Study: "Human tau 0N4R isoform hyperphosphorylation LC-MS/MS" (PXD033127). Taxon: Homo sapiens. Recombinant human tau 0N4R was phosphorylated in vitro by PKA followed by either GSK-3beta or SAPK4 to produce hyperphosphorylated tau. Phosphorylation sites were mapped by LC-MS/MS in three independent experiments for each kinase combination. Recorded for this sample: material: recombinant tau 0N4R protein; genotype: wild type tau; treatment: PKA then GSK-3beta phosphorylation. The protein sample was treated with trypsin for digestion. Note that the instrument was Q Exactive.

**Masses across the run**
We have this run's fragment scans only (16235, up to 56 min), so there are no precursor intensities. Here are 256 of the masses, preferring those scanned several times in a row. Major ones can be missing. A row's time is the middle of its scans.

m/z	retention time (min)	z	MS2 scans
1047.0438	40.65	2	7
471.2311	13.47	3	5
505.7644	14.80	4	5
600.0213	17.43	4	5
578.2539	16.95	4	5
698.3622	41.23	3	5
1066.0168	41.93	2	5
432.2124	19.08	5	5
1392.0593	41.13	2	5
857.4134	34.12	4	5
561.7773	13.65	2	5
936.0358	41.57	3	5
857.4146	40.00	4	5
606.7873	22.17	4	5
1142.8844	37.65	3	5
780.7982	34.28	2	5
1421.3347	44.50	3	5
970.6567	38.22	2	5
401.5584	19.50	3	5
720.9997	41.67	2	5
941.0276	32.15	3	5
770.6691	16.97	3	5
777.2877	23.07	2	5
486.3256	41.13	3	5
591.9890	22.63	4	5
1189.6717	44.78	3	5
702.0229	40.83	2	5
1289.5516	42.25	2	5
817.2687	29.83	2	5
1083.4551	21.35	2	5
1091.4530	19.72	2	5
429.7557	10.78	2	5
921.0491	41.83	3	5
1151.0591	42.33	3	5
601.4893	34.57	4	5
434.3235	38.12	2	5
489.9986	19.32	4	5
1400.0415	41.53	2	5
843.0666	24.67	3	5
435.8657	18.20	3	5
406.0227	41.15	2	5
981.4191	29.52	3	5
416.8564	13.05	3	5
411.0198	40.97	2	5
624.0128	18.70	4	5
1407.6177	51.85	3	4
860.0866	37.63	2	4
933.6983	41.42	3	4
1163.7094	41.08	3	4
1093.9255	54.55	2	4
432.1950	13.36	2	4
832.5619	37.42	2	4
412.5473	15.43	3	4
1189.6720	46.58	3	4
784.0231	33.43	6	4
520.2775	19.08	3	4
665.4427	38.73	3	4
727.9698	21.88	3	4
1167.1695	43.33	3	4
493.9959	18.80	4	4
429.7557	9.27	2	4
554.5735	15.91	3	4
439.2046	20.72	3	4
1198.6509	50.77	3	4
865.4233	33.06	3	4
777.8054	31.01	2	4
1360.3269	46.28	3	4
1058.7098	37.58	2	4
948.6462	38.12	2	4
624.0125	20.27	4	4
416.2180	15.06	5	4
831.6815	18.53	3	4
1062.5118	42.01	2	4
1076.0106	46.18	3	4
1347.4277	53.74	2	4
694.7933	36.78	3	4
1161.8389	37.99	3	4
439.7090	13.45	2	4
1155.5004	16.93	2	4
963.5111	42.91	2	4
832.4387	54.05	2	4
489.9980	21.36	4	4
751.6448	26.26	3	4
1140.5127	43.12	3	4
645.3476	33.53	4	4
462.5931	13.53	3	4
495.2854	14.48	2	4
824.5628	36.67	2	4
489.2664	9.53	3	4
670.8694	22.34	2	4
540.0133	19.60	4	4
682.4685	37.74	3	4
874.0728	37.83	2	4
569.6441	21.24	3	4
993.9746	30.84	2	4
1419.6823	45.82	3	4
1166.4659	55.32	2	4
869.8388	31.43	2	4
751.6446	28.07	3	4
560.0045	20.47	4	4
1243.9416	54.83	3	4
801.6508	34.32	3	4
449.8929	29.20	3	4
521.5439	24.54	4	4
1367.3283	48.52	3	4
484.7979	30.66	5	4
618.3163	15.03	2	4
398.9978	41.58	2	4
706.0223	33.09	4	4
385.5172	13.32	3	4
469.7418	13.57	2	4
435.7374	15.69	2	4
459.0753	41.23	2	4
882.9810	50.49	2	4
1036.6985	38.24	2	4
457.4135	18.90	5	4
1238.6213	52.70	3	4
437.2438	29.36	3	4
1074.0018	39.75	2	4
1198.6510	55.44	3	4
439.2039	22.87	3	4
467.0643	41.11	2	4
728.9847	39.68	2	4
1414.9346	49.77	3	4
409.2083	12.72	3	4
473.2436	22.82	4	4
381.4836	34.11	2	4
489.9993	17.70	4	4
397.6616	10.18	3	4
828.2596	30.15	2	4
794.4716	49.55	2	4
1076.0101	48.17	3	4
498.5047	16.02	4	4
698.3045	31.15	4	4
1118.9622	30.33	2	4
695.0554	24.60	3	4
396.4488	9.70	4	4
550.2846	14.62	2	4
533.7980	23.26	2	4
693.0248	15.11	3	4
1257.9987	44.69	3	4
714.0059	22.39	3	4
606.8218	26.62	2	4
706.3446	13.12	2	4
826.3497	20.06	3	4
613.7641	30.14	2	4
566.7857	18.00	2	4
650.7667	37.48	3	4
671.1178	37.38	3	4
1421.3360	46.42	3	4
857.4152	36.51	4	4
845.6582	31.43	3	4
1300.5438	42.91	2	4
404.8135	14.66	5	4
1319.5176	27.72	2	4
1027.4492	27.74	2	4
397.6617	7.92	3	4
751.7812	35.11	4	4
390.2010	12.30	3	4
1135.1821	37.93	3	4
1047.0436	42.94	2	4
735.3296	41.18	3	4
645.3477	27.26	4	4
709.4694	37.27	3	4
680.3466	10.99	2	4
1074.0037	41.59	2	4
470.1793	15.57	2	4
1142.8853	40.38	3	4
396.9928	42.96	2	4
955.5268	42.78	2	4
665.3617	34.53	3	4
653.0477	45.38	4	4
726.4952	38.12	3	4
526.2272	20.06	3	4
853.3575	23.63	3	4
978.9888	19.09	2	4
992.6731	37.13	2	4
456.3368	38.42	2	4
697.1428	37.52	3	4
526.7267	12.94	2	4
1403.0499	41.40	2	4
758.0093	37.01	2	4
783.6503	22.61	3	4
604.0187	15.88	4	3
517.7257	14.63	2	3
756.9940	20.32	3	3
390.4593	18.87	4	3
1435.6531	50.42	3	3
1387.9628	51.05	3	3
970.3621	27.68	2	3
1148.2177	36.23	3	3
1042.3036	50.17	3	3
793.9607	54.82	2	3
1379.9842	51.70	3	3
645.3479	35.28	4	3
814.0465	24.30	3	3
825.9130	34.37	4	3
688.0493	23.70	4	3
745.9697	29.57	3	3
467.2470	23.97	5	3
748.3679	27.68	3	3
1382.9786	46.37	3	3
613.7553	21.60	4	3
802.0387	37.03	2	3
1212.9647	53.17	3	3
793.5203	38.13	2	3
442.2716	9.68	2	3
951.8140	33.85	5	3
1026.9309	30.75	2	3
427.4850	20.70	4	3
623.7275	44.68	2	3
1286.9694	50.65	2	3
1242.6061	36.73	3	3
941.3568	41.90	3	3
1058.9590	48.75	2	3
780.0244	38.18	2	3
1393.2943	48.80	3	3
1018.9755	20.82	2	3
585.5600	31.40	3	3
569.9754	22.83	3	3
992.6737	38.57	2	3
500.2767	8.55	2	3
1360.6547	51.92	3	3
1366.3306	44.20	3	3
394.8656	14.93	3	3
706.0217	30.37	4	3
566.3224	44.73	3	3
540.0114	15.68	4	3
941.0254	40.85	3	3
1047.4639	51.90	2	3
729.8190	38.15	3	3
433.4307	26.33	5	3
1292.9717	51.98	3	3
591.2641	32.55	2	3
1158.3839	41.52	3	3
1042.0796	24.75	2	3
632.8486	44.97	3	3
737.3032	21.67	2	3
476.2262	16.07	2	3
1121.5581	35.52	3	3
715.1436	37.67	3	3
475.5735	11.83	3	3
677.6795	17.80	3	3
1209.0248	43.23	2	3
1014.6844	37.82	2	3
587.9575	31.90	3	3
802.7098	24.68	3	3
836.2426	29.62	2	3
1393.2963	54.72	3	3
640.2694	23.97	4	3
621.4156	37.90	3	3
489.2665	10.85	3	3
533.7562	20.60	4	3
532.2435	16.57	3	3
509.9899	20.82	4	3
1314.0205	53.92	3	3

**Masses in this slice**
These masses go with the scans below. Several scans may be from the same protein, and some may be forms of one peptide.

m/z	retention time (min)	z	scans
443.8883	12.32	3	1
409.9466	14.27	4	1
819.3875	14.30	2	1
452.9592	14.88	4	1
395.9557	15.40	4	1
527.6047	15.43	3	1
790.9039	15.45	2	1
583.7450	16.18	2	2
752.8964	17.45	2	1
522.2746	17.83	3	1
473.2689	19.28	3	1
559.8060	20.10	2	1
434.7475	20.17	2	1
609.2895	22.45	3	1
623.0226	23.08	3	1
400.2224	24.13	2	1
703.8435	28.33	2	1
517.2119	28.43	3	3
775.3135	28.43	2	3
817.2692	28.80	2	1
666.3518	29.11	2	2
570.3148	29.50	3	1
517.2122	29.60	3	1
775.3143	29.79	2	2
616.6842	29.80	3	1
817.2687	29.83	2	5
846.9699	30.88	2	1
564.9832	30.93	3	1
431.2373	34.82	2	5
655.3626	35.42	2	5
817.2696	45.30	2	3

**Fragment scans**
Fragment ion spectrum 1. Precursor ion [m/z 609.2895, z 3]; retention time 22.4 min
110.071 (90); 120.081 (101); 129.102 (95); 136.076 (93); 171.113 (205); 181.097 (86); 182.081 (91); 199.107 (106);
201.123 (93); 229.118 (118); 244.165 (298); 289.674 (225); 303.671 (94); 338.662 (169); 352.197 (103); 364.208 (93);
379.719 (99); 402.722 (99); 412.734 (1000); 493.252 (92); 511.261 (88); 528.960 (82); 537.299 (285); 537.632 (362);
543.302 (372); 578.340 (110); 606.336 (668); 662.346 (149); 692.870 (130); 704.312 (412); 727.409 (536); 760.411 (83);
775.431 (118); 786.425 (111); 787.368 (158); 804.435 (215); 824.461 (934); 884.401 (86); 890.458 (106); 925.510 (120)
Putative peptide: S(+79.97)RT(+79.97)PSLPTPPTREPK isolated at M+2 30% / SRT(+79.97)PS(+79.97)LPTPPTREPK isolated at M+2 25% / S(+79.97)RTPS(+79.97)LPTPPTREPK isolated at M+2 20% / other 25%
The doubt is over which residue is modified.
Source protein: Microtubule-associated protein tau (MAPT, P10636), if the peptide is right
Peak labels (best match):
244.165  y2
727.409  y6
364.208  y6^2
824.461  y7
412.734  y7^2
925.510  y8
129.102  y1-H2O
704.312  b6-H3PO4
171.113  int(PT-CO)
181.097  int(PT-H2O)
199.107  int(PT)
201.123  int(SL)

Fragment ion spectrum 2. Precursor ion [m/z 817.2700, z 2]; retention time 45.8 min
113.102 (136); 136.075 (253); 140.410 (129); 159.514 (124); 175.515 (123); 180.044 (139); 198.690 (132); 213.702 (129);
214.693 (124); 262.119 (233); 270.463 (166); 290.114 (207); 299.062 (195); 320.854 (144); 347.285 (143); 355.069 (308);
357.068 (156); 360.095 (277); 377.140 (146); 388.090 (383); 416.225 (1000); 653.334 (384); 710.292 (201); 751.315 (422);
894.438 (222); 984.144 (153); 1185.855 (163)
Putative peptide: S(+79.97)GYSS(+79.97)PGSPGT(+79.97)PGSR 40% / SGY(+79.97)SS(+79.97)PGSPGT(+79.97)PGSR 20% / SGYS(+79.97)S(+79.97)PGSPGT(+79.97)PGSR 15% / SGY(+79.97)S(+79.97)SPGSPGT(+79.97)PGSR 5% / other 20%
The doubt is over which residue is modified.
Source protein: Microtubule-associated protein tau (MAPT, P10636), if the peptide is right
Peak labels (best match):
416.225  y4
751.315  y7
388.090  b3
653.334  y7-H3PO4
894.438  y10-H3PO4
290.114  b3-H3PO4
377.140  b4-H3PO4
360.095  a3
136.075  Imm-Y

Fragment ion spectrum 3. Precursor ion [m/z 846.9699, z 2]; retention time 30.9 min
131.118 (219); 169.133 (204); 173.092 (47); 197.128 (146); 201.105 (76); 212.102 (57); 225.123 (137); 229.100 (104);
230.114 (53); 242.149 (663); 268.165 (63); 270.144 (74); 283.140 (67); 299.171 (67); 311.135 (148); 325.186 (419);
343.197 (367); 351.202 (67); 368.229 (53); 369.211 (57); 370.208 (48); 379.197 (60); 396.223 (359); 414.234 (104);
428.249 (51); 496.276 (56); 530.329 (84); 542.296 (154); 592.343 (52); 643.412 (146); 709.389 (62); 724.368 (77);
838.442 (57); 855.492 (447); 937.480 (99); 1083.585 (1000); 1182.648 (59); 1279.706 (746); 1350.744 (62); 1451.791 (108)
Putative peptide: LQTAPVPMPDLK(+42.01)NVK 80% / LQTAPVPMPDLKNVK(+42.01) 10%
The doubt is over which residue is modified.
Source protein: Microtubule-associated protein tau (MAPT, P10636)
Peak labels (best match):
530.329  y4
643.412  y5
855.492  y7
428.249  y7^2
1083.585  y9
542.296  y9^2
1182.648  y10
1279.706  y11
1350.744  y12
1451.791  y13
242.149  b2
343.197  b3
414.234  b4
838.442  b8
225.123  b2-NH3
325.186  b3-H2O
396.223  b4-H2O
592.343  b6-H2O
169.133  int(PV-CO)
173.092  int(TA)
197.128  int(PV)
201.105  int(PM-CO)
212.102  int(QT-H2O)
229.100  int(PM)
230.114  int(QT)
268.165  int(APV)
270.144  int(TAP)
369.211  int(TAPV)
496.276  int(PDLK(+42.01))
709.389  int(PDLK(+42.01)NV)
724.368  int(PMPDLK(+42.01))

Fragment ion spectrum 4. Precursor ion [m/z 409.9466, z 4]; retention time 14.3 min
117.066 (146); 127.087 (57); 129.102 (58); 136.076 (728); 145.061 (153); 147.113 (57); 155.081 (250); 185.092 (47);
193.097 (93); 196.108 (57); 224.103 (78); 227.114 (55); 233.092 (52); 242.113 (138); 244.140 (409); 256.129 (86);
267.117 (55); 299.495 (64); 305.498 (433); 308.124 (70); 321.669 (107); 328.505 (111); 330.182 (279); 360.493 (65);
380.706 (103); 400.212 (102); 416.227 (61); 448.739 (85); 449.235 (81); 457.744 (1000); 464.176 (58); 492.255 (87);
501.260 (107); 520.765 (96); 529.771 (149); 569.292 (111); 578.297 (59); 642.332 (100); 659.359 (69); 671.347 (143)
Putative peptide: SGYSSPGSPGTPGSRSR 99%
Source protein: Microtubule-associated protein tau (MAPT, P10636)
Peak labels:
659.359  y6
330.182  y6^2
380.706  y7^2
457.744  y9^2
305.498  y9^3
501.260  y10^2
529.771  y11^2
578.297  y12^2
145.061  b2
308.124  b3
244.140  y2-H2O
642.332  y6-NH3
321.669  y6-NH3^2
400.212  y8-H2O^2
448.739  y9-H2O^2
449.235  y9-NH3^2
492.255  y10-H2O^2
520.765  y11-H2O^2
569.292  y12-H2O^2
464.176  b5-H2O
117.066  a2
127.087  int(PG-CO)
155.081  int(PG)
185.092  int(SP)
224.103  int(SPG-H2O)
242.113  int(SPG)
256.129  int(PGT)
136.076  Imm-Y

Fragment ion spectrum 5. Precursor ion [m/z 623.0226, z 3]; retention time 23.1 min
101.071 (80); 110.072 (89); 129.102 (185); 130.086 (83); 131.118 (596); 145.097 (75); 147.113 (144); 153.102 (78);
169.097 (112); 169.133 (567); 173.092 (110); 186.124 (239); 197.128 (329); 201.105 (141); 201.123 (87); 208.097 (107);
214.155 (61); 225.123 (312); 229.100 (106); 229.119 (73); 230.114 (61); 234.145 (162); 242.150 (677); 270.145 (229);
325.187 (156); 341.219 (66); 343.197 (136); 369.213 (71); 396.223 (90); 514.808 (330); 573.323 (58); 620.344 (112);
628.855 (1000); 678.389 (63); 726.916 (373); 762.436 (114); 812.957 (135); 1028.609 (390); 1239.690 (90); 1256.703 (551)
Putative peptide: LQTAPVPMPDLKNVKSK isolated at M+1 99%
Source protein: Microtubule-associated protein tau (MAPT, P10636)
Peak labels:
147.113  y1
234.145  y2
1028.609  y9
514.808  y9^2
1256.703  y11
628.855  y11^2
678.389  y12^2
726.916  y13^2
762.436  y14^2
812.957  y15^2
242.150  b2
343.197  b3
129.102  y1-H2O
130.086  y1-NH3
620.344  y11-NH3^2
225.123  b2-NH3
325.187  b3-H2O
396.223  b4-H2O
214.155  a2
145.097  int(TA-CO)
169.097  int(AP)
169.133  int(PV-CO)
173.092  int(TA)
197.128  int(PV)
201.105  int(PM-CO)
201.123  int(DL-CO)
229.100  int(PM)
229.119  int(DL)
230.114  int(QT)
270.145  int(TAP)
369.213  int(TAPV)
101.071  Imm-Q

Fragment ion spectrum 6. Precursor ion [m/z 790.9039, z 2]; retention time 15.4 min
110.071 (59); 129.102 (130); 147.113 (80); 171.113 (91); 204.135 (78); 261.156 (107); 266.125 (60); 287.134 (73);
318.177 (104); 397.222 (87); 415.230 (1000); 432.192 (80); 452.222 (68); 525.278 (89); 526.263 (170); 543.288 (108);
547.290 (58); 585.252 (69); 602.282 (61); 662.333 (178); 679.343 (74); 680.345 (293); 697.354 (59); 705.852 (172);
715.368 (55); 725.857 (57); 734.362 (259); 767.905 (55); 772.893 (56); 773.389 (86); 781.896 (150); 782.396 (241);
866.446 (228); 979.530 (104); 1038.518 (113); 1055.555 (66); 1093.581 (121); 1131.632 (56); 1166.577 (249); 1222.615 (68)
Putative peptide: IGSTENLK(+58.01)HQPGGGK 75% / other 25%
Source protein: Microtubule-associated protein tau (MAPT, P10636), if the peptide is right
Peak labels:
147.113  y1
204.135  y2
261.156  y3
318.177  y4
415.230  y5
543.288  y6
680.345  y7
866.446  y8
979.530  y9
1093.581  y10
547.290  y10^2
1222.615  y11
662.333  y12^2
705.852  y13^2
734.362  y14^2
171.113  b2
602.282  b6
715.368  b7
1038.518  b9
1166.577  b10
129.102  y1-H2O
526.263  y6-NH3
725.857  y14-NH3^2
585.252  b6-NH3
697.354  b7-H2O
781.896  precursor-H2O^2
782.396  precursor-NH3^2
266.125  int(HQ)
452.222  int(K(+58.01)HQ)
110.071  Imm-H

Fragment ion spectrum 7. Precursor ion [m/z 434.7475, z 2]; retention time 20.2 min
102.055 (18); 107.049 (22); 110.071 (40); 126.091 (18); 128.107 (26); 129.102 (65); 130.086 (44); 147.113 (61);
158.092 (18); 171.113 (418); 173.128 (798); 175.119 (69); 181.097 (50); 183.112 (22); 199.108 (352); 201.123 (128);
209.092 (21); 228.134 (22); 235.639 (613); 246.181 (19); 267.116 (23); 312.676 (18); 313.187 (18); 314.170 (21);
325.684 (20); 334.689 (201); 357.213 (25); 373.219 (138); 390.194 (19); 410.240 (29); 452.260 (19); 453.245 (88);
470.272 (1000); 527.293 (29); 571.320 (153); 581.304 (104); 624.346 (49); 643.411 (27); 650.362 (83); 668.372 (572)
Putative peptide: SLPTPPTR 99%
Source protein: Microtubule-associated protein tau (MAPT, P10636)
Peak labels:
175.119  y1
373.219  y3
470.272  y4
235.639  y4^2
571.320  y5
668.372  y6
334.689  y6^2
201.123  b2
158.092  y1-NH3
452.260  y4-H2O
453.245  y4-NH3
650.362  y6-H2O
325.684  y6-H2O^2
183.112  b2-H2O
173.128  a2
171.113  int(PT-CO)
181.097  int(PT-H2O)
199.108  int(PT)

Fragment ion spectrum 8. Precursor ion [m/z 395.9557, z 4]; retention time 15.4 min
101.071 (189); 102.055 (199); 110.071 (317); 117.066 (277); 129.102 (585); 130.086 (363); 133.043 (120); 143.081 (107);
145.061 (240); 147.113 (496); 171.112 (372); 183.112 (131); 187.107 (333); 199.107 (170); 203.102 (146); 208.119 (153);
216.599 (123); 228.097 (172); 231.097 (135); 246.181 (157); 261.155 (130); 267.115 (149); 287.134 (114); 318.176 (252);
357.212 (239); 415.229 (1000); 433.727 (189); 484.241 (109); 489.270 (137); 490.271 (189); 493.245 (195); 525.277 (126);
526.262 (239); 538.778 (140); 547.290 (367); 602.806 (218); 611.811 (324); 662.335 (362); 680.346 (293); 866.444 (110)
Putative peptide: IGSTENLK(+58.01)HQPGGGK 75% / other 25%
Source protein: Microtubule-associated protein tau (MAPT, P10636), if the peptide is right
Peak labels:
147.113  y1
261.155  y3
318.176  y4
415.229  y5
208.119  y5^2
680.346  y7
866.444  y8
433.727  y8^2
490.271  y9^2
547.290  y10^2
611.811  y11^2
662.335  y12^2
171.112  b2
129.102  y1-H2O
130.086  y1-NH3
187.107  y2-NH3
526.262  y6-NH3
538.778  y10-NH3^2
602.806  y11-H2O^2
117.066  int(GS-CO)
145.061  int(GS)
203.102  int(TE-CO)
231.097  int(TE)
101.071  Imm-Q
102.055  Imm-E
110.071  Imm-H

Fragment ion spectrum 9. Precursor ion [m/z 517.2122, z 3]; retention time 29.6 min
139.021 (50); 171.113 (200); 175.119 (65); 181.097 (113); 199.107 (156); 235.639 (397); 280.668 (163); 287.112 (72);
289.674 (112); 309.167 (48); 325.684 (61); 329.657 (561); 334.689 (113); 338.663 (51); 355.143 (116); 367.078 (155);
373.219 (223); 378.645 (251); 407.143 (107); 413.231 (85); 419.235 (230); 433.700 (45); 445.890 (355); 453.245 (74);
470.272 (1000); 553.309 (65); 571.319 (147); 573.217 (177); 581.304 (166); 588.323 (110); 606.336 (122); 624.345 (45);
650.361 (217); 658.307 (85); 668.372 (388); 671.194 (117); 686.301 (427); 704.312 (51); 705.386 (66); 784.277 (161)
Against scan 7, this peptide measures about 681.13 Da heavier. The peaks in common include that scan's y1, y3, y4, y4^2, y5, y6 and y6^2.
Putative peptide: S(+79.97)RT(+79.97)PS(+79.97)LPTPPTR 95%
Source protein: Microtubule-associated protein tau (MAPT, P10636)
Peak labels:
175.119  y1
373.219  y3
470.272  y4
235.639  y4^2
571.319  y5
668.372  y6
334.689  y6^2
453.245  y4-NH3
553.309  y5-H2O
650.361  y6-H2O
325.684  y6-H2O^2
407.143  b3-H3PO4
671.194  b5-H3PO4
784.277  b6-H3PO4
171.113  int(PT-CO)
181.097  int(PT-H2O)
199.107  int(PT)

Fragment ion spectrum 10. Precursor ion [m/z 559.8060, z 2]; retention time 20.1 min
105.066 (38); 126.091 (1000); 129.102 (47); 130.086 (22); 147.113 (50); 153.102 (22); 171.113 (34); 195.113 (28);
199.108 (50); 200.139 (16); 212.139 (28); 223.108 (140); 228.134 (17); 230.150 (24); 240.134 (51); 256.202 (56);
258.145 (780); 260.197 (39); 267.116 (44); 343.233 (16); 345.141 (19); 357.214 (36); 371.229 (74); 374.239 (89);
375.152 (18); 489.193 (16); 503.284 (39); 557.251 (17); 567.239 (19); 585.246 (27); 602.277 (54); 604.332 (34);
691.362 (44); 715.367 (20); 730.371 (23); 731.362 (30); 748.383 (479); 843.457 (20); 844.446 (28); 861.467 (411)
Putative peptide: SK(+42.01)IGSTENLK 90%
Source protein: Microtubule-associated protein tau (MAPT, P10636)
Peak labels:
147.113  y1
260.197  y2
374.239  y3
503.284  y4
604.332  y5
691.362  y6
748.383  y7
861.467  y8
258.145  b2
371.229  b3
129.102  y1-H2O
130.086  y1-NH3
357.214  y3-NH3
730.371  y7-H2O
731.362  y7-NH3
843.457  y8-H2O
844.446  y8-NH3
240.134  b2-H2O
230.150  a2
343.233  a3
171.113  int(IG)
200.139  int(NL-CO)
228.134  int(NL)
345.141  int(TEN)
375.152  int(GSTE)
126.091  Imm-K(ac)-NH3

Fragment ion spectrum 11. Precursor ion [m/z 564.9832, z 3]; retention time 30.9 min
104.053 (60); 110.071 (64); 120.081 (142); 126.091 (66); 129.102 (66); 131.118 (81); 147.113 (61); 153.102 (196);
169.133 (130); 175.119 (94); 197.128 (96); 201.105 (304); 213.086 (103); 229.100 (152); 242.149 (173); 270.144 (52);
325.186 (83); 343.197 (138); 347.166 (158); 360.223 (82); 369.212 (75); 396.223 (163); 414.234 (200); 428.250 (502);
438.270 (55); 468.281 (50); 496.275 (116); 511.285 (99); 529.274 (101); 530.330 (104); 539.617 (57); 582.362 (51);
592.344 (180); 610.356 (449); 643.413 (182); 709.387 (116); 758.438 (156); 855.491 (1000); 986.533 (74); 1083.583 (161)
Putative peptide: LQTAPVPMPDLK(+42.01)NVK 90%
Source protein: Microtubule-associated protein tau (MAPT, P10636)
Peak labels:
147.113  y1
360.223  y3
530.330  y4
643.413  y5
758.438  y6
855.491  y7
428.250  y7^2
986.533  y8
1083.583  y9
242.149  b2
343.197  b3
414.234  b4
511.285  b5
610.356  b6
129.102  y1-H2O
325.186  b3-H2O
396.223  b4-H2O
592.344  b6-H2O
582.362  a6
169.133  int(PV-CO)
197.128  int(PV)
201.105  int(PM-CO)
213.086  int(PD)
229.100  int(PM)
270.144  int(TAP)
369.212  int(TAPV)
496.275  int(PDLK(+42.01))
709.387  int(PDLK(+42.01)NV)
104.053  Imm-M
126.091  Imm-K(ac)-NH3

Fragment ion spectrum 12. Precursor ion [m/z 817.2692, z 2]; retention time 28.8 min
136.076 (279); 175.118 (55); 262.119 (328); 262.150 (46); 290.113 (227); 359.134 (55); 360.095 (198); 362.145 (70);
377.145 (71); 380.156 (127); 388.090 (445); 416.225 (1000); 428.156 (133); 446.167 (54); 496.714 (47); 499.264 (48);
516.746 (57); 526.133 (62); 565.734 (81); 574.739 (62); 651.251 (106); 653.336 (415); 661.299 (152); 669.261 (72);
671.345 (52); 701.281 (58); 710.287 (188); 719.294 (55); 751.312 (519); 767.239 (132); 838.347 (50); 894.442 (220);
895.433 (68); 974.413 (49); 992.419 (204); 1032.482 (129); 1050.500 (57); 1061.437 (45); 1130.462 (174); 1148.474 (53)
Putative peptide: S(+79.97)GYSS(+79.97)PGSPGT(+79.97)PGSR 90%
Source protein: Microtubule-associated protein tau (MAPT, P10636)
Peak labels:
175.118  y1
262.150  y2
416.225  y4
751.312  y7
838.347  y8
992.419  y10
496.714  y10^2
388.090  b3
499.264  y5-H3PO4
653.336  y7-H3PO4
894.442  y10-H3PO4
974.413  y10-H2O
1061.437  y11-H3PO4
1148.474  y12-H3PO4
574.739  y12-H3PO4^2
290.113  b3-H3PO4
377.145  b4-H3PO4
360.095  a3
136.076  Imm-Y

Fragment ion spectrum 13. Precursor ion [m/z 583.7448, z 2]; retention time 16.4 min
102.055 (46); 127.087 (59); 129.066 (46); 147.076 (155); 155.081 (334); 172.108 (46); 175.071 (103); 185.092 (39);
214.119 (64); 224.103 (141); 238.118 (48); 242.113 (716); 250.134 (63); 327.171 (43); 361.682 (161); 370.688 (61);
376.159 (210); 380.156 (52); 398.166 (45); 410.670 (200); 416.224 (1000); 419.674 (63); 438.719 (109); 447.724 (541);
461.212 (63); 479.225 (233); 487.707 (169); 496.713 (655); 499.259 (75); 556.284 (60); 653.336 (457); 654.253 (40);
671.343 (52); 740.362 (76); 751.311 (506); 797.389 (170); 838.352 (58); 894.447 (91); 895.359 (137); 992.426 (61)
Against scan 12, the neutral mass is about 467.05 Da lighter. Shared peaks include scan 12's y4, y7, y8, y10 and y10^2.
Putative peptide: SSPGSPGT(+79.97)PGSR 99%
Source protein: Microtubule-associated protein tau (MAPT, P10636)
Peak labels:
416.224  y4
654.253  y6
751.311  y7
376.159  y7^2
838.352  y8
419.674  y8^2
895.359  y9
992.426  y10
496.713  y10^2
175.071  b2
499.259  y5-H3PO4
556.284  y6-H3PO4
653.336  y7-H3PO4
327.171  y7-H3PO4^2
740.362  y8-H3PO4
370.688  y8-H3PO4^2
410.670  y8-H2O^2
797.389  y9-H3PO4
894.447  y10-H3PO4
447.724  y10-H3PO4^2
487.707  y10-H2O^2
398.166  b5-H2O
147.076  a2
127.087  int(PG-CO)
155.081  int(PG)
185.092  int(SP)
224.103  int(SPG-H2O)
242.113  int(SPG)

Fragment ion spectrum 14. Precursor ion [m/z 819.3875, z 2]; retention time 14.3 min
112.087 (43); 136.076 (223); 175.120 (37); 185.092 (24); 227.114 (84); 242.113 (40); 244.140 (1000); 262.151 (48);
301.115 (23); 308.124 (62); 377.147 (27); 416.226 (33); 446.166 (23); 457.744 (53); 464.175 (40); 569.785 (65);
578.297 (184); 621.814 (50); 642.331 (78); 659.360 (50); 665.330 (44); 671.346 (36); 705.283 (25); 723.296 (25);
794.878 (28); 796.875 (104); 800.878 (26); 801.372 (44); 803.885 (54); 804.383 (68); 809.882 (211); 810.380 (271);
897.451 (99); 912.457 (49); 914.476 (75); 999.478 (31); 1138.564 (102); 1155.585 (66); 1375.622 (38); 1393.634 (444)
Putative peptide: SGYSSPGSPGTPGSRSR isolated at M+1 90%
Source protein: Microtubule-associated protein tau (MAPT, P10636)
Peak labels:
175.120  y1
262.151  y2
659.360  y6
914.476  y9
457.744  y9^2
1155.585  y12
578.297  y12^2
621.814  y13^2
665.330  y14^2
308.124  b3
723.296  b8
1375.622  b15
244.140  y2-H2O
642.331  y6-NH3
897.451  y9-NH3
1138.564  y12-NH3
569.785  y12-NH3^2
377.147  b4-H2O
464.175  b5-H2O
705.283  b8-H2O
809.882  precursor-H2O^2
810.380  precursor-NH3^2
185.092  int(SP)
242.113  int(SPG)
112.087  Imm-R-NH3
136.076  Imm-Y

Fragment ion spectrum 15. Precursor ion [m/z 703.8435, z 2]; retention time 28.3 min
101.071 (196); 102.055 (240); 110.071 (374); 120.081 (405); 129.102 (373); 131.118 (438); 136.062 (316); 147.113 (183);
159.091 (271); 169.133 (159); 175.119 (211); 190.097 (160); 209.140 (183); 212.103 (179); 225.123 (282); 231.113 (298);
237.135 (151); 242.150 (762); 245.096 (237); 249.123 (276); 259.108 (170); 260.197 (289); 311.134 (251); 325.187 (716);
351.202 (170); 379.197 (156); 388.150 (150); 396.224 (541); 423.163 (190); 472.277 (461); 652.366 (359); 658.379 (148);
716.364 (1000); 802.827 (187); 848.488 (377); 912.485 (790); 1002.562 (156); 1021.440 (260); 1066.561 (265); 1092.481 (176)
Putative peptide: LQT(+79.97)APVPM(+15.99)PDLK isolated at M+1 95%
Source protein: Microtubule-associated protein tau (MAPT, P10636)
Peak labels:
147.113  y1
260.197  y2
472.277  y4
716.364  y6
912.485  y8
242.150  b2
423.163  b3
129.102  y1-H2O
652.366  y6-CH4SO
848.488  y8-CH4SO
1066.561  y10-H3PO4
225.123  b2-NH3
325.187  b3-H3PO4
396.224  b4-H3PO4
245.096  int(PM(+15.99))
101.071  Imm-Q

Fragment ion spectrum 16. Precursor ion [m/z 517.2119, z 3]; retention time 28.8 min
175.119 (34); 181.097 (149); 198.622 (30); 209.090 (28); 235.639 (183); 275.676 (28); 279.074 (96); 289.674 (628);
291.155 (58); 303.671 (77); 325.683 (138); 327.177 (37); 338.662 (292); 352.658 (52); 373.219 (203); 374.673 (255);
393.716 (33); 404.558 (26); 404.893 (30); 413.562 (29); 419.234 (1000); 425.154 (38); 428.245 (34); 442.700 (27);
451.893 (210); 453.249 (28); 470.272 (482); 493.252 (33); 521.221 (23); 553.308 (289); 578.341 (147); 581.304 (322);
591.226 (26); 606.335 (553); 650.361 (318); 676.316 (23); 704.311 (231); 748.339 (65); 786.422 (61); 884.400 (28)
Same precursor as scan 9. A modification may sit on another residue here, which would move the fragments between the two sites. Recurring here: scan 9's y1, y3, y4 and y4^2.
Putative peptide: SRT(+79.97)PS(+79.97)LPT(+79.97)PPTR 60% / S(+79.97)RTPS(+79.97)LPT(+79.97)PPTR 35%
The doubt is over which residue is modified.
Source protein: Microtubule-associated protein tau (MAPT, P10636)
Peak labels (best match):
175.119  y1
373.219  y3
470.272  y4
235.639  y4^2
748.339  y6
374.673  y6^2
425.154  b3
453.249  y4-NH3
553.308  y5-H3PO4
650.361  y6-H3PO4
325.683  y6-H3PO4^2
327.177  b3-H3PO4
591.226  b5-H3PO4
704.311  b6-H3PO4
352.658  b6-H3PO4^2

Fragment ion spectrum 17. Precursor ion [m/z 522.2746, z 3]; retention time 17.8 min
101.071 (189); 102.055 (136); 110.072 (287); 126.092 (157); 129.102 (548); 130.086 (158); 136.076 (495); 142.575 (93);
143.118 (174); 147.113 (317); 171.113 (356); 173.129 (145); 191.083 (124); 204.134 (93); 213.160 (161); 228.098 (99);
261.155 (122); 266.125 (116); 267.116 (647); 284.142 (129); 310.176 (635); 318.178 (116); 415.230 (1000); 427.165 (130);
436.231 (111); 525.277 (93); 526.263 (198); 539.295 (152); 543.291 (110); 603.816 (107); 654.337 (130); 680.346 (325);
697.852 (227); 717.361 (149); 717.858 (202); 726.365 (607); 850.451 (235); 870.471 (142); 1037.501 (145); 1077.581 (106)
Putative peptide: IGSTENLK(+42.01)HQPGGGK 90%
Source protein: Microtubule-associated protein tau (MAPT, P10636)
Peak labels:
147.113  y1
204.134  y2
261.155  y3
318.178  y4
415.230  y5
543.291  y6
680.346  y7
850.451  y8
1077.581  y10
539.295  y10^2
603.816  y11^2
654.337  y12^2
697.852  y13^2
726.365  y14^2
171.113  b2
129.102  y1-H2O
130.086  y1-NH3
526.263  y6-NH3
717.361  y14-H2O^2
717.858  y14-NH3^2
143.118  a2
266.125  int(HQ)
436.231  int(K(+42.01)HQ)
101.071  Imm-Q
102.055  Imm-E
110.072  Imm-H
126.092  Imm-K(ac)-NH3

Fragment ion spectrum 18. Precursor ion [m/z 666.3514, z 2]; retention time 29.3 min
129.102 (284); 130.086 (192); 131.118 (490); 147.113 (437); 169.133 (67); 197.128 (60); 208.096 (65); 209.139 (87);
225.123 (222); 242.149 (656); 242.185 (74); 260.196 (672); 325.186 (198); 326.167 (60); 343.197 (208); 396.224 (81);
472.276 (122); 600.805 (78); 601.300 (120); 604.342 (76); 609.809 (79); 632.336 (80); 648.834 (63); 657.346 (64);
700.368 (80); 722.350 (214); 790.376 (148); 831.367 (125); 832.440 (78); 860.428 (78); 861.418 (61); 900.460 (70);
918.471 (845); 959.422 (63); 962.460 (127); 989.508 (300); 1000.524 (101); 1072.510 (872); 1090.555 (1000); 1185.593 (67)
Putative peptide: unknown

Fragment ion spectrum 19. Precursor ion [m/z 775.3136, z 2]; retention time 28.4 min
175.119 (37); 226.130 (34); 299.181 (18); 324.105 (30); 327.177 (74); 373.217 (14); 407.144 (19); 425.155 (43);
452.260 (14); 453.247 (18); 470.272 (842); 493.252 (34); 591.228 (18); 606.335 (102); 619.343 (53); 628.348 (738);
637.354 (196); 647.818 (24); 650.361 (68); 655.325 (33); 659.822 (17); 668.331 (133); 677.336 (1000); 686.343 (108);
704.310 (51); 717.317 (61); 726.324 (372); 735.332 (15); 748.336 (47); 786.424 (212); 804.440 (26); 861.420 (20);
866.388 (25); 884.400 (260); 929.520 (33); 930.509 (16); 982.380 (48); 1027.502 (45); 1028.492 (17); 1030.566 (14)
Same neutral mass as scan 9, in a different charge state. A modification may sit on another residue here, which would move the fragments between the two sites. The peaks in common include scan 9's y1, y3 and y4.
Putative peptide: S(+79.97)RTPS(+79.97)LPT(+79.97)PPTR 80% / S(+79.97)RT(+79.97)PSLPT(+79.97)PPTR 10% / SRT(+79.97)PS(+79.97)LPT(+79.97)PPTR 5%
The doubt is over which residue is modified.
Source protein: Microtubule-associated protein tau (MAPT, P10636)
Peak labels (best match):
175.119  y1
373.217  y3
470.272  y4
748.336  y6
861.420  y7
324.105  b2
425.155  b3
452.260  y4-H2O
453.247  y4-NH3
650.361  y6-H3PO4
1027.502  y9-H3PO4
226.130  b2-H3PO4
327.177  b3-H3PO4
407.144  b3-H2O
591.228  b5-H3PO4
704.310  b6-H3PO4
982.380  b8-H3PO4
726.324  precursor-H3PO4^2

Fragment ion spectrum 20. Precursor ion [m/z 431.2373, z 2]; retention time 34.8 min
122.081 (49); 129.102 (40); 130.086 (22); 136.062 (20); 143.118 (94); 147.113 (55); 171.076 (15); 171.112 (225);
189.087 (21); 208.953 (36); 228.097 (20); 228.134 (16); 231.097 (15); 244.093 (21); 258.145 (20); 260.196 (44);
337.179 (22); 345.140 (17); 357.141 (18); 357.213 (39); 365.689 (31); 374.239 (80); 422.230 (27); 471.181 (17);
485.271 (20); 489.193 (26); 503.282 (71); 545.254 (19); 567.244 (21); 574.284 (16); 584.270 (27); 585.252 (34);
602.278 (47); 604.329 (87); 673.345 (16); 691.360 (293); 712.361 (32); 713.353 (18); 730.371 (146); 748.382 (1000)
Relative to scan 10, the neutral mass is about 257.14 Da lighter. Shared peaks include that scan's y1, y2, y3, y4, y5, y6 and y7.
Putative peptide: IGSTENLK 99%
Source protein: Microtubule-associated protein tau (MAPT, P10636)
Peak labels:
147.113  y1
260.196  y2
374.239  y3
503.282  y4
604.329  y5
691.360  y6
748.382  y7
171.112  b2
258.145  b3
602.278  b6
129.102  y1-H2O
130.086  y1-NH3
357.213  y3-NH3
485.271  y4-H2O
673.345  y6-H2O
337.179  y6-H2O^2
730.371  y7-H2O
365.689  y7-H2O^2
584.270  b6-H2O
585.252  b6-NH3
143.118  a2
574.284  a6
422.230  precursor-H2O^2
171.076  int(ST-H2O)
189.087  int(ST)
228.134  int(NL)
231.097  int(TE)
244.093  int(EN)
345.140  int(TEN)

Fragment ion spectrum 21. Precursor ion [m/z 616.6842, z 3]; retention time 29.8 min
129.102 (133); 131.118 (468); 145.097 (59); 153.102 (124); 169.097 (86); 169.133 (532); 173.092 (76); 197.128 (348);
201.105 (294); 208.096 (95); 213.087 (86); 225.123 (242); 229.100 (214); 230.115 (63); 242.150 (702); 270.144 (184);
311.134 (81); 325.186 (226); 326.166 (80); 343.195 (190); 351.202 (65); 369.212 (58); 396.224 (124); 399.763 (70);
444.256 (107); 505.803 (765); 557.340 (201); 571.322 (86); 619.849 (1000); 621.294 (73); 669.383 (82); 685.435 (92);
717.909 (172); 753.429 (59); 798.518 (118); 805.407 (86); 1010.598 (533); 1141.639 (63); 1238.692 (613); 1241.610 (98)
Relative to scan 11, this peptide measures about 155.10 Da heavier. Recurring here: that scan's b2 and b3. Shifted by that mass, divided by the ion's charge: scan 11's y4 to 685.435 (y6 here), y5 to 798.518 (y7 here), y7 to 1010.598 (y9 here), y7^2 to 505.803 (y9^2 here), y8 to 1141.639 (y10 here).
Putative peptide: LQTAPVPMPDLKNVKS(-18.01)K 85% / other 15%
Source protein: Microtubule-associated protein tau (MAPT, P10636)
Peak labels:
557.340  y5
685.435  y6
798.518  y7
399.763  y7^2
1010.598  y9
505.803  y9^2
1141.639  y10
571.322  y10^2
1238.692  y11
619.849  y11^2
669.383  y12^2
717.909  y13^2
753.429  y14^2
242.150  b2
343.195  b3
129.102  y1-H2O
225.123  b2-NH3
325.186  b3-H2O
396.224  b4-H2O
145.097  int(TA-CO)
169.097  int(AP)
169.133  int(PV-CO)
173.092  int(TA)
197.128  int(PV)
201.105  int(PM-CO)
213.087  int(PD)
229.100  int(PM)
230.115  int(QT)
270.144  int(TAP)
369.212  int(TAPV)

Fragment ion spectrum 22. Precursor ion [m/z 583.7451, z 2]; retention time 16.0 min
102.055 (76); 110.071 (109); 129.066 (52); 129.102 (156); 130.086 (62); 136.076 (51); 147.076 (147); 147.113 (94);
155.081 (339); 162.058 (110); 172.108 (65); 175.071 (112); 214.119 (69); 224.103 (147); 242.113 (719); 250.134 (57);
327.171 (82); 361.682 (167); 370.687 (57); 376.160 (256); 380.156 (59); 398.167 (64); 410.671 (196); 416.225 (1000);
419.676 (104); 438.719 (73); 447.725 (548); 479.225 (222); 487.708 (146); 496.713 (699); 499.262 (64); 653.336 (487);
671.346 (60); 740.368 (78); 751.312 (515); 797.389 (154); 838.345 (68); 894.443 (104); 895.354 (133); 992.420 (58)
The same precursor as scan 13 and at about the same time. Shared peaks include scan 13's b2, y4, y7, y7^2, y8, y8^2, y10 and y10^2.
Putative peptide: SSPGSPGT(+79.97)PGSR 99%
Source protein: Microtubule-associated protein tau (MAPT, P10636)
Peak labels:
416.225  y4
751.312  y7
376.160  y7^2
838.345  y8
419.676  y8^2
992.420  y10
496.713  y10^2
175.071  b2
499.262  y5-H3PO4
653.336  y7-H3PO4
327.171  y7-H3PO4^2
740.368  y8-H3PO4
370.687  y8-H3PO4^2
410.671  y8-H2O^2
797.389  y9-H3PO4
894.443  y10-H3PO4
447.725  y10-H3PO4^2
487.708  y10-H2O^2
398.167  b5-H2O
147.076  a2
155.081  int(PG)
224.103  int(SPG-H2O)
242.113  int(SPG)

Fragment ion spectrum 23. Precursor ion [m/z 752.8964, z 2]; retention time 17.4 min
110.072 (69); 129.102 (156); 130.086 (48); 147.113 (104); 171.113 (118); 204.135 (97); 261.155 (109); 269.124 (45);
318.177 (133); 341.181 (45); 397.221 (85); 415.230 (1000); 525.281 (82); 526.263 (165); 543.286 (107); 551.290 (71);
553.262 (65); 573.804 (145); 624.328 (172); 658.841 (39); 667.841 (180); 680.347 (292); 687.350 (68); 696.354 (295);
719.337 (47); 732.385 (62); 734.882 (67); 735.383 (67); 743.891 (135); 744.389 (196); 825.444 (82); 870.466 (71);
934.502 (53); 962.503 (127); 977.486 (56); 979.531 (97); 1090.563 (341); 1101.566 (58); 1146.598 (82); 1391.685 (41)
Compared with scan 17, this peptide measures about 60.02 Da lighter. Shared peaks include scan 17's b2, y1, y2, y3, y4, y5, y6 and y7. Moved by the same mass, divided by the ion's charge: scan 17's y11^2 to 573.804, y12^2 to 624.328, y13^2 to 667.841, y14^2 to 696.354.
Putative peptide: IGSTE(-18.01)NLKHQPGGGK 85% / other 15%
Source protein: Microtubule-associated protein tau (MAPT, P10636)
Peak labels:
147.113  y1
204.135  y2
261.155  y3
318.177  y4
415.230  y5
543.286  y6
680.347  y7
1146.598  y11
573.804  y11^2
624.328  y12^2
667.841  y13^2
696.354  y14^2
171.113  b2
825.444  b8
962.503  b9
1090.563  b10
129.102  y1-H2O
130.086  y1-NH3
526.263  y6-NH3
658.841  y13-H2O^2
687.350  y14-H2O^2
341.181  b4-H2O
743.891  precursor-H2O^2
744.389  precursor-NH3^2
269.124  int(PGGG)
110.072  Imm-H

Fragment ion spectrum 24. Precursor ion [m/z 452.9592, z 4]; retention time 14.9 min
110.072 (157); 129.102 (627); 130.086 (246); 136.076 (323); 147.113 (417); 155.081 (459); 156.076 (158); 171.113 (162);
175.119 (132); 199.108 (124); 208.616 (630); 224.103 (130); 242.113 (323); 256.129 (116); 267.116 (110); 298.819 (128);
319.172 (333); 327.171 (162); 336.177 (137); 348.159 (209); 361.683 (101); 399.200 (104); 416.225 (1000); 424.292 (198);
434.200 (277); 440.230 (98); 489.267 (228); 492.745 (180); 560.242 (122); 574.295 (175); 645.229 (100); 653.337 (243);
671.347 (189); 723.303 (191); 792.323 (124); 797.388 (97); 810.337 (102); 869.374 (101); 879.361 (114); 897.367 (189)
Putative peptide: SGDRSGYSSPGSPGTPGSR 99%
Source protein: Microtubule-associated protein tau (MAPT, P10636)
Peak labels:
175.119  y1
319.172  y3
416.225  y4
208.616  y4^2
574.295  y6
671.347  y7
336.177  y7^2
560.242  b6
723.303  b7
810.337  b8
897.367  b9
399.200  y4-NH3
653.337  y7-H2O
327.171  y7-H2O^2
797.388  y9-H2O
792.323  b8-H2O
879.361  b9-H2O
869.374  a9
155.081  int(PG)
171.113  int(TP-CO)
199.108  int(TP)
224.103  int(SPG-H2O)
242.113  int(SPG)
256.129  int(PGT)
136.076  Imm-Y

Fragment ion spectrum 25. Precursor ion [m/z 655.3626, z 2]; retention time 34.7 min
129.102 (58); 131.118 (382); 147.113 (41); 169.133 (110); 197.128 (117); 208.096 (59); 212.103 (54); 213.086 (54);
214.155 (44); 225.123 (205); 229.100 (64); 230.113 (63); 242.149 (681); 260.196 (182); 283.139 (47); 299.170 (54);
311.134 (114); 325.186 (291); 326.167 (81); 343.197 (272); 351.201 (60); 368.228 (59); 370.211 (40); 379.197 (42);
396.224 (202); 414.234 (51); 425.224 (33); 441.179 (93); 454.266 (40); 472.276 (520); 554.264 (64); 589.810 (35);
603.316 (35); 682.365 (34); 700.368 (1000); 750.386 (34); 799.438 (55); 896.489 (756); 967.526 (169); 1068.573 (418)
Relative to scan 11, the neutral mass is about 383.22 Da lighter. Shared peaks include scan 11's b2, b3, b4 and y1. Shifted by that mass: scan 11's y5 to 260.196 (y2 here), y7 to 472.276 (y4 here), y8 to 603.316 (y5 here), y9 to 700.368 (y6 here).
Putative peptide: LQTAPVPMPDLK 99%
Source protein: Microtubule-associated protein tau (MAPT, P10636)
Peak labels:
147.113  y1
260.196  y2
472.276  y4
603.316  y5
700.368  y6
799.438  y7
896.489  y8
967.526  y9
1068.573  y10
242.149  b2
343.197  b3
414.234  b4
129.102  y1-H2O
454.266  y4-H2O
589.810  y11-H2O^2
225.123  b2-NH3
325.186  b3-H2O
326.167  b3-NH3
396.224  b4-H2O
214.155  a2
169.133  int(PV-CO)
197.128  int(PV)
212.103  int(QT-H2O)
213.086  int(PD)
229.100  int(PM)
230.113  int(QT)
425.224  int(PVPM)
441.179  int(PMPD)
554.264  int(PMPDL)

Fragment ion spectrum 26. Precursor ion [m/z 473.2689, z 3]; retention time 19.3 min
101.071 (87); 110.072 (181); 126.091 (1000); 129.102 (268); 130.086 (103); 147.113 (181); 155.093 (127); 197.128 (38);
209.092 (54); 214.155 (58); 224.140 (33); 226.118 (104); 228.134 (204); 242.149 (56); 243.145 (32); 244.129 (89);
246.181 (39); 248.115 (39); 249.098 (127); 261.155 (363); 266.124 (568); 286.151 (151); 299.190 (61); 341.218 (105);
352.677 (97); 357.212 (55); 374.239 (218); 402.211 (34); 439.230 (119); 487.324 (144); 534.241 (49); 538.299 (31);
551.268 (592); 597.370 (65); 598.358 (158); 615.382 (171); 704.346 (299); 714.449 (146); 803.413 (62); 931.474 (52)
Putative peptide: HQPGGGK(+42.01)VQIINK 90%
Source protein: Microtubule-associated protein tau (MAPT, P10636)
Peak labels:
147.113  y1
261.155  y2
374.239  y3
487.324  y4
615.382  y5
714.449  y6
266.124  b2
534.241  b6
704.346  b7
352.677  b7^2
803.413  b8
402.211  b8^2
931.474  b9
129.102  y1-H2O
130.086  y1-NH3
243.145  y2-H2O
244.129  y2-NH3
357.212  y3-NH3
598.358  y5-NH3
248.115  b2-H2O
249.098  b2-NH3
214.155  int(QI-CO)
226.118  int(QP)
228.134  int(GK(+42.01))
242.149  int(QI)
341.218  int(VQI)
439.230  int(PGGGK(+42.01))
538.299  int(PGGGK(+42.01)V)
101.071  Imm-Q
110.072  Imm-H
126.091  Imm-K(ac)-NH3

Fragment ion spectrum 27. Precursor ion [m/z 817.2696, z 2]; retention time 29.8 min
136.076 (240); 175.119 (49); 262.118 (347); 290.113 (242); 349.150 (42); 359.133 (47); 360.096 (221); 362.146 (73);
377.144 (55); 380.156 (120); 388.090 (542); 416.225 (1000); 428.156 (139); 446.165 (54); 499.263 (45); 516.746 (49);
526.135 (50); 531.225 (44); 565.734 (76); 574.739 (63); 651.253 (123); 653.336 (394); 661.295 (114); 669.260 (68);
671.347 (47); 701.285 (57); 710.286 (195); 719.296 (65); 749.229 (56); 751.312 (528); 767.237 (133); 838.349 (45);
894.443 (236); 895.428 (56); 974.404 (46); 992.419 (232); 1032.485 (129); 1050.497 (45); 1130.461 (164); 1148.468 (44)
Same precursor as scan 12. Shared peaks include scan 12's b3, y1, y4, y7, y8 and y10.
Putative peptide: S(+79.97)GYSS(+79.97)PGSPGT(+79.97)PGSR 90%
Source protein: Microtubule-associated protein tau (MAPT, P10636)
Peak labels:
175.119  y1
416.225  y4
751.312  y7
838.349  y8
992.419  y10
388.090  b3
499.263  y5-H3PO4
653.336  y7-H3PO4
894.443  y10-H3PO4
974.404  y10-H2O
531.225  y11-H3PO4^2
1148.468  y12-H3PO4
574.739  y12-H3PO4^2
290.113  b3-H3PO4
377.144  b4-H3PO4
360.096  a3
136.076  Imm-Y

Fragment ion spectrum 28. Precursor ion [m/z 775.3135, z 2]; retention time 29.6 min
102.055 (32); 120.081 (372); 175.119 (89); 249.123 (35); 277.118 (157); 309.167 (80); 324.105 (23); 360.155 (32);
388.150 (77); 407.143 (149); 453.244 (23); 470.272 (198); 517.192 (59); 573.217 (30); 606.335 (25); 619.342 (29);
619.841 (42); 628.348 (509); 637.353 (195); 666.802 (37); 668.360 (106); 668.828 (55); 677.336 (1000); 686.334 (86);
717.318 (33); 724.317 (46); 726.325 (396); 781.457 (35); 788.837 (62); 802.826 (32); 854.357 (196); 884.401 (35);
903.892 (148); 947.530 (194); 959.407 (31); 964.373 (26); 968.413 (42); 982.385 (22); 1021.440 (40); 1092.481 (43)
Putative peptide: S(+79.97)RT(+79.97)PS(+79.97)LPTPPTR 95%
Source protein: Microtubule-associated protein tau (MAPT, P10636)
Peak labels:
175.119  y1
470.272  y4
781.457  y7
324.105  b2
453.244  y4-NH3
947.530  y9-H3PO4
407.143  b3-H3PO4
982.385  b8-H3PO4
726.325  precursor-H3PO4^2

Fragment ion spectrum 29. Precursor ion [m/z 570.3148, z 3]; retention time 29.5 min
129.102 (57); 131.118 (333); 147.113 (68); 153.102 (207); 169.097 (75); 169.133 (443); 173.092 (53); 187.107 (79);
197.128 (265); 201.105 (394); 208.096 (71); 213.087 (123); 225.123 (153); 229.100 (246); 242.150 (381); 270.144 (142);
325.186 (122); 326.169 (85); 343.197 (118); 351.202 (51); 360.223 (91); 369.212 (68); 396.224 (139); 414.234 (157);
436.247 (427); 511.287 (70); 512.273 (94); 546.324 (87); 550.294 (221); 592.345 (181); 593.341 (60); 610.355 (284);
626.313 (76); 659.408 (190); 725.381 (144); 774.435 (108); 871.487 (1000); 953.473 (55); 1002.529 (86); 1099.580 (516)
Relative to scan 11, the neutral mass is about 15.99 Da heavier. The peaks in common include that scan's b2, b3, b4, b5, b6, y1 and y3. Moved by the same mass, divided by the ion's charge: scan 11's y4 to 546.324, y5 to 659.408, y6 to 774.435, y7 to 871.487, y7^2 to 436.247.
Putative peptide: LQTAPVPMPDLK(+58.01)NVK 75% / other 25%
Source protein: Microtubule-associated protein tau (MAPT, P10636), if the peptide is right
Peak labels:
147.113  y1
360.223  y3
546.324  y4
659.408  y5
774.435  y6
871.487  y7
436.247  y7^2
1002.529  y8
1099.580  y9
550.294  y9^2
242.150  b2
343.197  b3
414.234  b4
511.287  b5
610.355  b6
129.102  y1-H2O
225.123  b2-NH3
325.186  b3-H2O
326.169  b3-NH3
396.224  b4-H2O
592.345  b6-H2O
169.097  int(AP)
169.133  int(PV-CO)
173.092  int(TA)
197.128  int(PV)
201.105  int(PM-CO)
213.087  int(PD)
229.100  int(PM)
270.144  int(TAP)
369.212  int(TAPV)
512.273  int(PDLK(+58.01))
626.313  int(PDLK(+58.01)N)
725.381  int(PDLK(+58.01)NV)

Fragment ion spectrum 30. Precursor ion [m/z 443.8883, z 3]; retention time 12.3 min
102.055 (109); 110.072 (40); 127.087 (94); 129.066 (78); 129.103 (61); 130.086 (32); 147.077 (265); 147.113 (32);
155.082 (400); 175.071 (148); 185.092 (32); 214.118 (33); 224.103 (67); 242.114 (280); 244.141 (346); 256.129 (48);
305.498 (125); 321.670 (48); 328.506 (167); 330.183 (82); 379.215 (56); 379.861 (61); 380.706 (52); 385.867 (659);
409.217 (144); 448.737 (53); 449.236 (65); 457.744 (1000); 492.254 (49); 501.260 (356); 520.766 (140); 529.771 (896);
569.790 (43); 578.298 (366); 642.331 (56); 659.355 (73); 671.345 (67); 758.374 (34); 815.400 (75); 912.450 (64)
Relative to scan 4, the neutral mass is about 307.11 Da lighter. Recurring here: scan 4's y6, y6^2, y7^2, y9^2, y10^2, y11^2 and y12^2.
Putative peptide: SSPGSPGTPGSRSR 99%
Source protein: Microtubule-associated protein tau (MAPT, P10636)
Peak labels:
659.355  y6
330.183  y6^2
380.706  y7^2
409.217  y8^2
457.744  y9^2
501.260  y10^2
529.771  y11^2
578.298  y12^2
385.867  y12^3
175.071  b2
244.141  y2-H2O
642.331  y6-NH3
321.670  y6-NH3^2
448.737  y9-H2O^2
492.254  y10-H2O^2
520.766  y11-H2O^2
147.077  a2
127.087  int(PG-CO)
155.082  int(PG)
185.092  int(SP)
224.103  int(SPG-H2O)
242.114  int(SPG)
256.129  int(PGT)

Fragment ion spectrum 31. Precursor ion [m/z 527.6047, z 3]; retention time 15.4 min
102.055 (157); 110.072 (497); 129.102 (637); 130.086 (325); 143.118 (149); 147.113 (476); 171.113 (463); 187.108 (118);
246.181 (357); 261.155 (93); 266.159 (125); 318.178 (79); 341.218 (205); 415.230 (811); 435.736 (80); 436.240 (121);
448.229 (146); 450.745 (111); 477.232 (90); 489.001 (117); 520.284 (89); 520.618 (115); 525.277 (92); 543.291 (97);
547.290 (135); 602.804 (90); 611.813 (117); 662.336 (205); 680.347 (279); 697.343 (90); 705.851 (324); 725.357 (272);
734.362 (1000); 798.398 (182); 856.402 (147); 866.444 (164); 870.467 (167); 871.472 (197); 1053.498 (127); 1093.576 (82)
Against scan 17, this peptide measures about 15.99 Da heavier. The peaks in common include scan 17's b2, y1, y3, y4, y5, y6 and y7. Moved by the same mass, divided by the ion's charge: scan 17's y8 to 866.444, y10 to 1093.576, y10^2 to 547.290, y11^2 to 611.813, y12^2 to 662.336.
Putative peptide: IGSTENLK(+58.01)HQPGGGK 75% / other 25%
Source protein: Microtubule-associated protein tau (MAPT, P10636), if the peptide is right
Peak labels:
147.113  y1
261.155  y3
318.178  y4
415.230  y5
543.291  y6
680.347  y7
866.444  y8
1093.576  y10
547.290  y10^2
611.813  y11^2
662.336  y12^2
705.851  y13^2
734.362  y14^2
171.113  b2
129.102  y1-H2O
130.086  y1-NH3
187.108  y2-NH3
602.804  y11-H2O^2
725.357  y14-H2O^2
143.118  a2
102.055  Imm-E
110.072  Imm-H

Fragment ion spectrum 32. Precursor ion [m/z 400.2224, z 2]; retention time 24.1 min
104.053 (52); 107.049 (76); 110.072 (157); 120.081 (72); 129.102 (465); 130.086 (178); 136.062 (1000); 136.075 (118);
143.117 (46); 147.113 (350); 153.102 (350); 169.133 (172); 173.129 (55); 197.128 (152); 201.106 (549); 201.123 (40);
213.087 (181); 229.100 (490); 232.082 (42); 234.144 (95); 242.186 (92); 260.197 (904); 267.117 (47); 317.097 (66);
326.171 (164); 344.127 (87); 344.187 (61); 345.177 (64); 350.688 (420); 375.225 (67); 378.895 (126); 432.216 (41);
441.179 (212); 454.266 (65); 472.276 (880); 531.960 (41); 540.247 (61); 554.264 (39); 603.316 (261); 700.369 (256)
Against scan 25, the neutral mass is about 510.28 Da lighter. Shared peaks include scan 25's y1, y2, y4, y5 and y6.
Putative peptide: VPMPDLK 99%
Source protein: Microtubule-associated protein tau (MAPT, P10636)
Peak labels:
147.113  y1
260.197  y2
375.225  y3
472.276  y4
603.316  y5
700.369  y6
350.688  y6^2
197.128  b2
540.247  b5
129.102  y1-H2O
130.086  y1-NH3
242.186  y2-H2O
454.266  y4-H2O
169.133  a2
201.106  int(PM-CO)
213.087  int(PD)
229.100  int(PM)
326.171  int(PDL)
344.127  int(MPD)
441.179  int(PMPD)
554.264  int(PMPDL)
104.053  Imm-M

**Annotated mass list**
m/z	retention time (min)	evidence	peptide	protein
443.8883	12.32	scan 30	SSPGSPGTPGSRSR	MAPT
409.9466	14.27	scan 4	SGYSSPGSPGTPGSRSR	MAPT
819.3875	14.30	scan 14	SGYSSPGSPGTPGSRSR isolated at M+1	MAPT
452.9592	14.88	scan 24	SGDRSGYSSPGSPGTPGSR	MAPT
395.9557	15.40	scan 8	IGSTENLK(+58.01)HQPGGGK (uncertain)	MAPT, if the peptide is right
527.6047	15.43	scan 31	IGSTENLK(+58.01)HQPGGGK (uncertain)	MAPT, if the peptide is right
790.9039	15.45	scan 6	IGSTENLK(+58.01)HQPGGGK (uncertain)	MAPT, if the peptide is right
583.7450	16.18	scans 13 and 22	SSPGSPGT(+79.97)PGSR	MAPT
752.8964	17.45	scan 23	IGSTE(-18.01)NLKHQPGGGK	MAPT
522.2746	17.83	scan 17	IGSTENLK(+42.01)HQPGGGK	MAPT
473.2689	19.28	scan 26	HQPGGGK(+42.01)VQIINK	MAPT
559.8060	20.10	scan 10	SK(+42.01)IGSTENLK	MAPT
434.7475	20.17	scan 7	SLPTPPTR	MAPT
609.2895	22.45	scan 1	S(+79.97)RT(+79.97)PSLPTPPTREPK isolated at M+2 (only a guess)	MAPT, if the peptide is right
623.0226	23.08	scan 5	LQTAPVPMPDLKNVKSK isolated at M+1	MAPT
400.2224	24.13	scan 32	VPMPDLK	MAPT
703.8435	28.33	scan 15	LQT(+79.97)APVPM(+15.99)PDLK isolated at M+1	MAPT
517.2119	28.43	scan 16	SRT(+79.97)PS(+79.97)LPT(+79.97)PPTR (site uncertain)	MAPT
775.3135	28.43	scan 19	S(+79.97)RTPS(+79.97)LPT(+79.97)PPTR (site uncertain)	MAPT
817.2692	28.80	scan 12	S(+79.97)GYSS(+79.97)PGSPGT(+79.97)PGSR	MAPT
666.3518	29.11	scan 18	unassigned	-
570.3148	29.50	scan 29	LQTAPVPMPDLK(+58.01)NVK (uncertain)	MAPT, if the peptide is right
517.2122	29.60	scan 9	S(+79.97)RT(+79.97)PS(+79.97)LPTPPTR	MAPT
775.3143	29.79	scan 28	S(+79.97)RT(+79.97)PS(+79.97)LPTPPTR	MAPT
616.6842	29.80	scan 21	LQTAPVPMPDLKNVKS(-18.01)K	MAPT
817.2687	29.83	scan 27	S(+79.97)GYSS(+79.97)PGSPGT(+79.97)PGSR	MAPT
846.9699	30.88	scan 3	LQTAPVPMPDLK(+42.01)NVK (site uncertain)	MAPT
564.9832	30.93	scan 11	LQTAPVPMPDLK(+42.01)NVK	MAPT
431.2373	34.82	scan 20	IGSTENLK	MAPT
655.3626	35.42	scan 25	LQTAPVPMPDLK	MAPT
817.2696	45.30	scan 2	S(+79.97)GYSS(+79.97)PGSPGT(+79.97)PGSR (only a guess)	MAPT, if the peptide is right

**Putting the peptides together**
- Scans 3, 4, 5, 7, 9, 10, 11, 12, 13, 14, 15, 16, 17, 19, 20, 21, 22, 23, 24, 25, 26, 27, 28, 30 and 32: 15 peptides of Microtubule-associated protein tau (MAPT, P10636). These scans cover residues 508-538 and 560-597 of its 758 residues. Scans 1, 2, 6, 8, 29 and 31 may belong here too.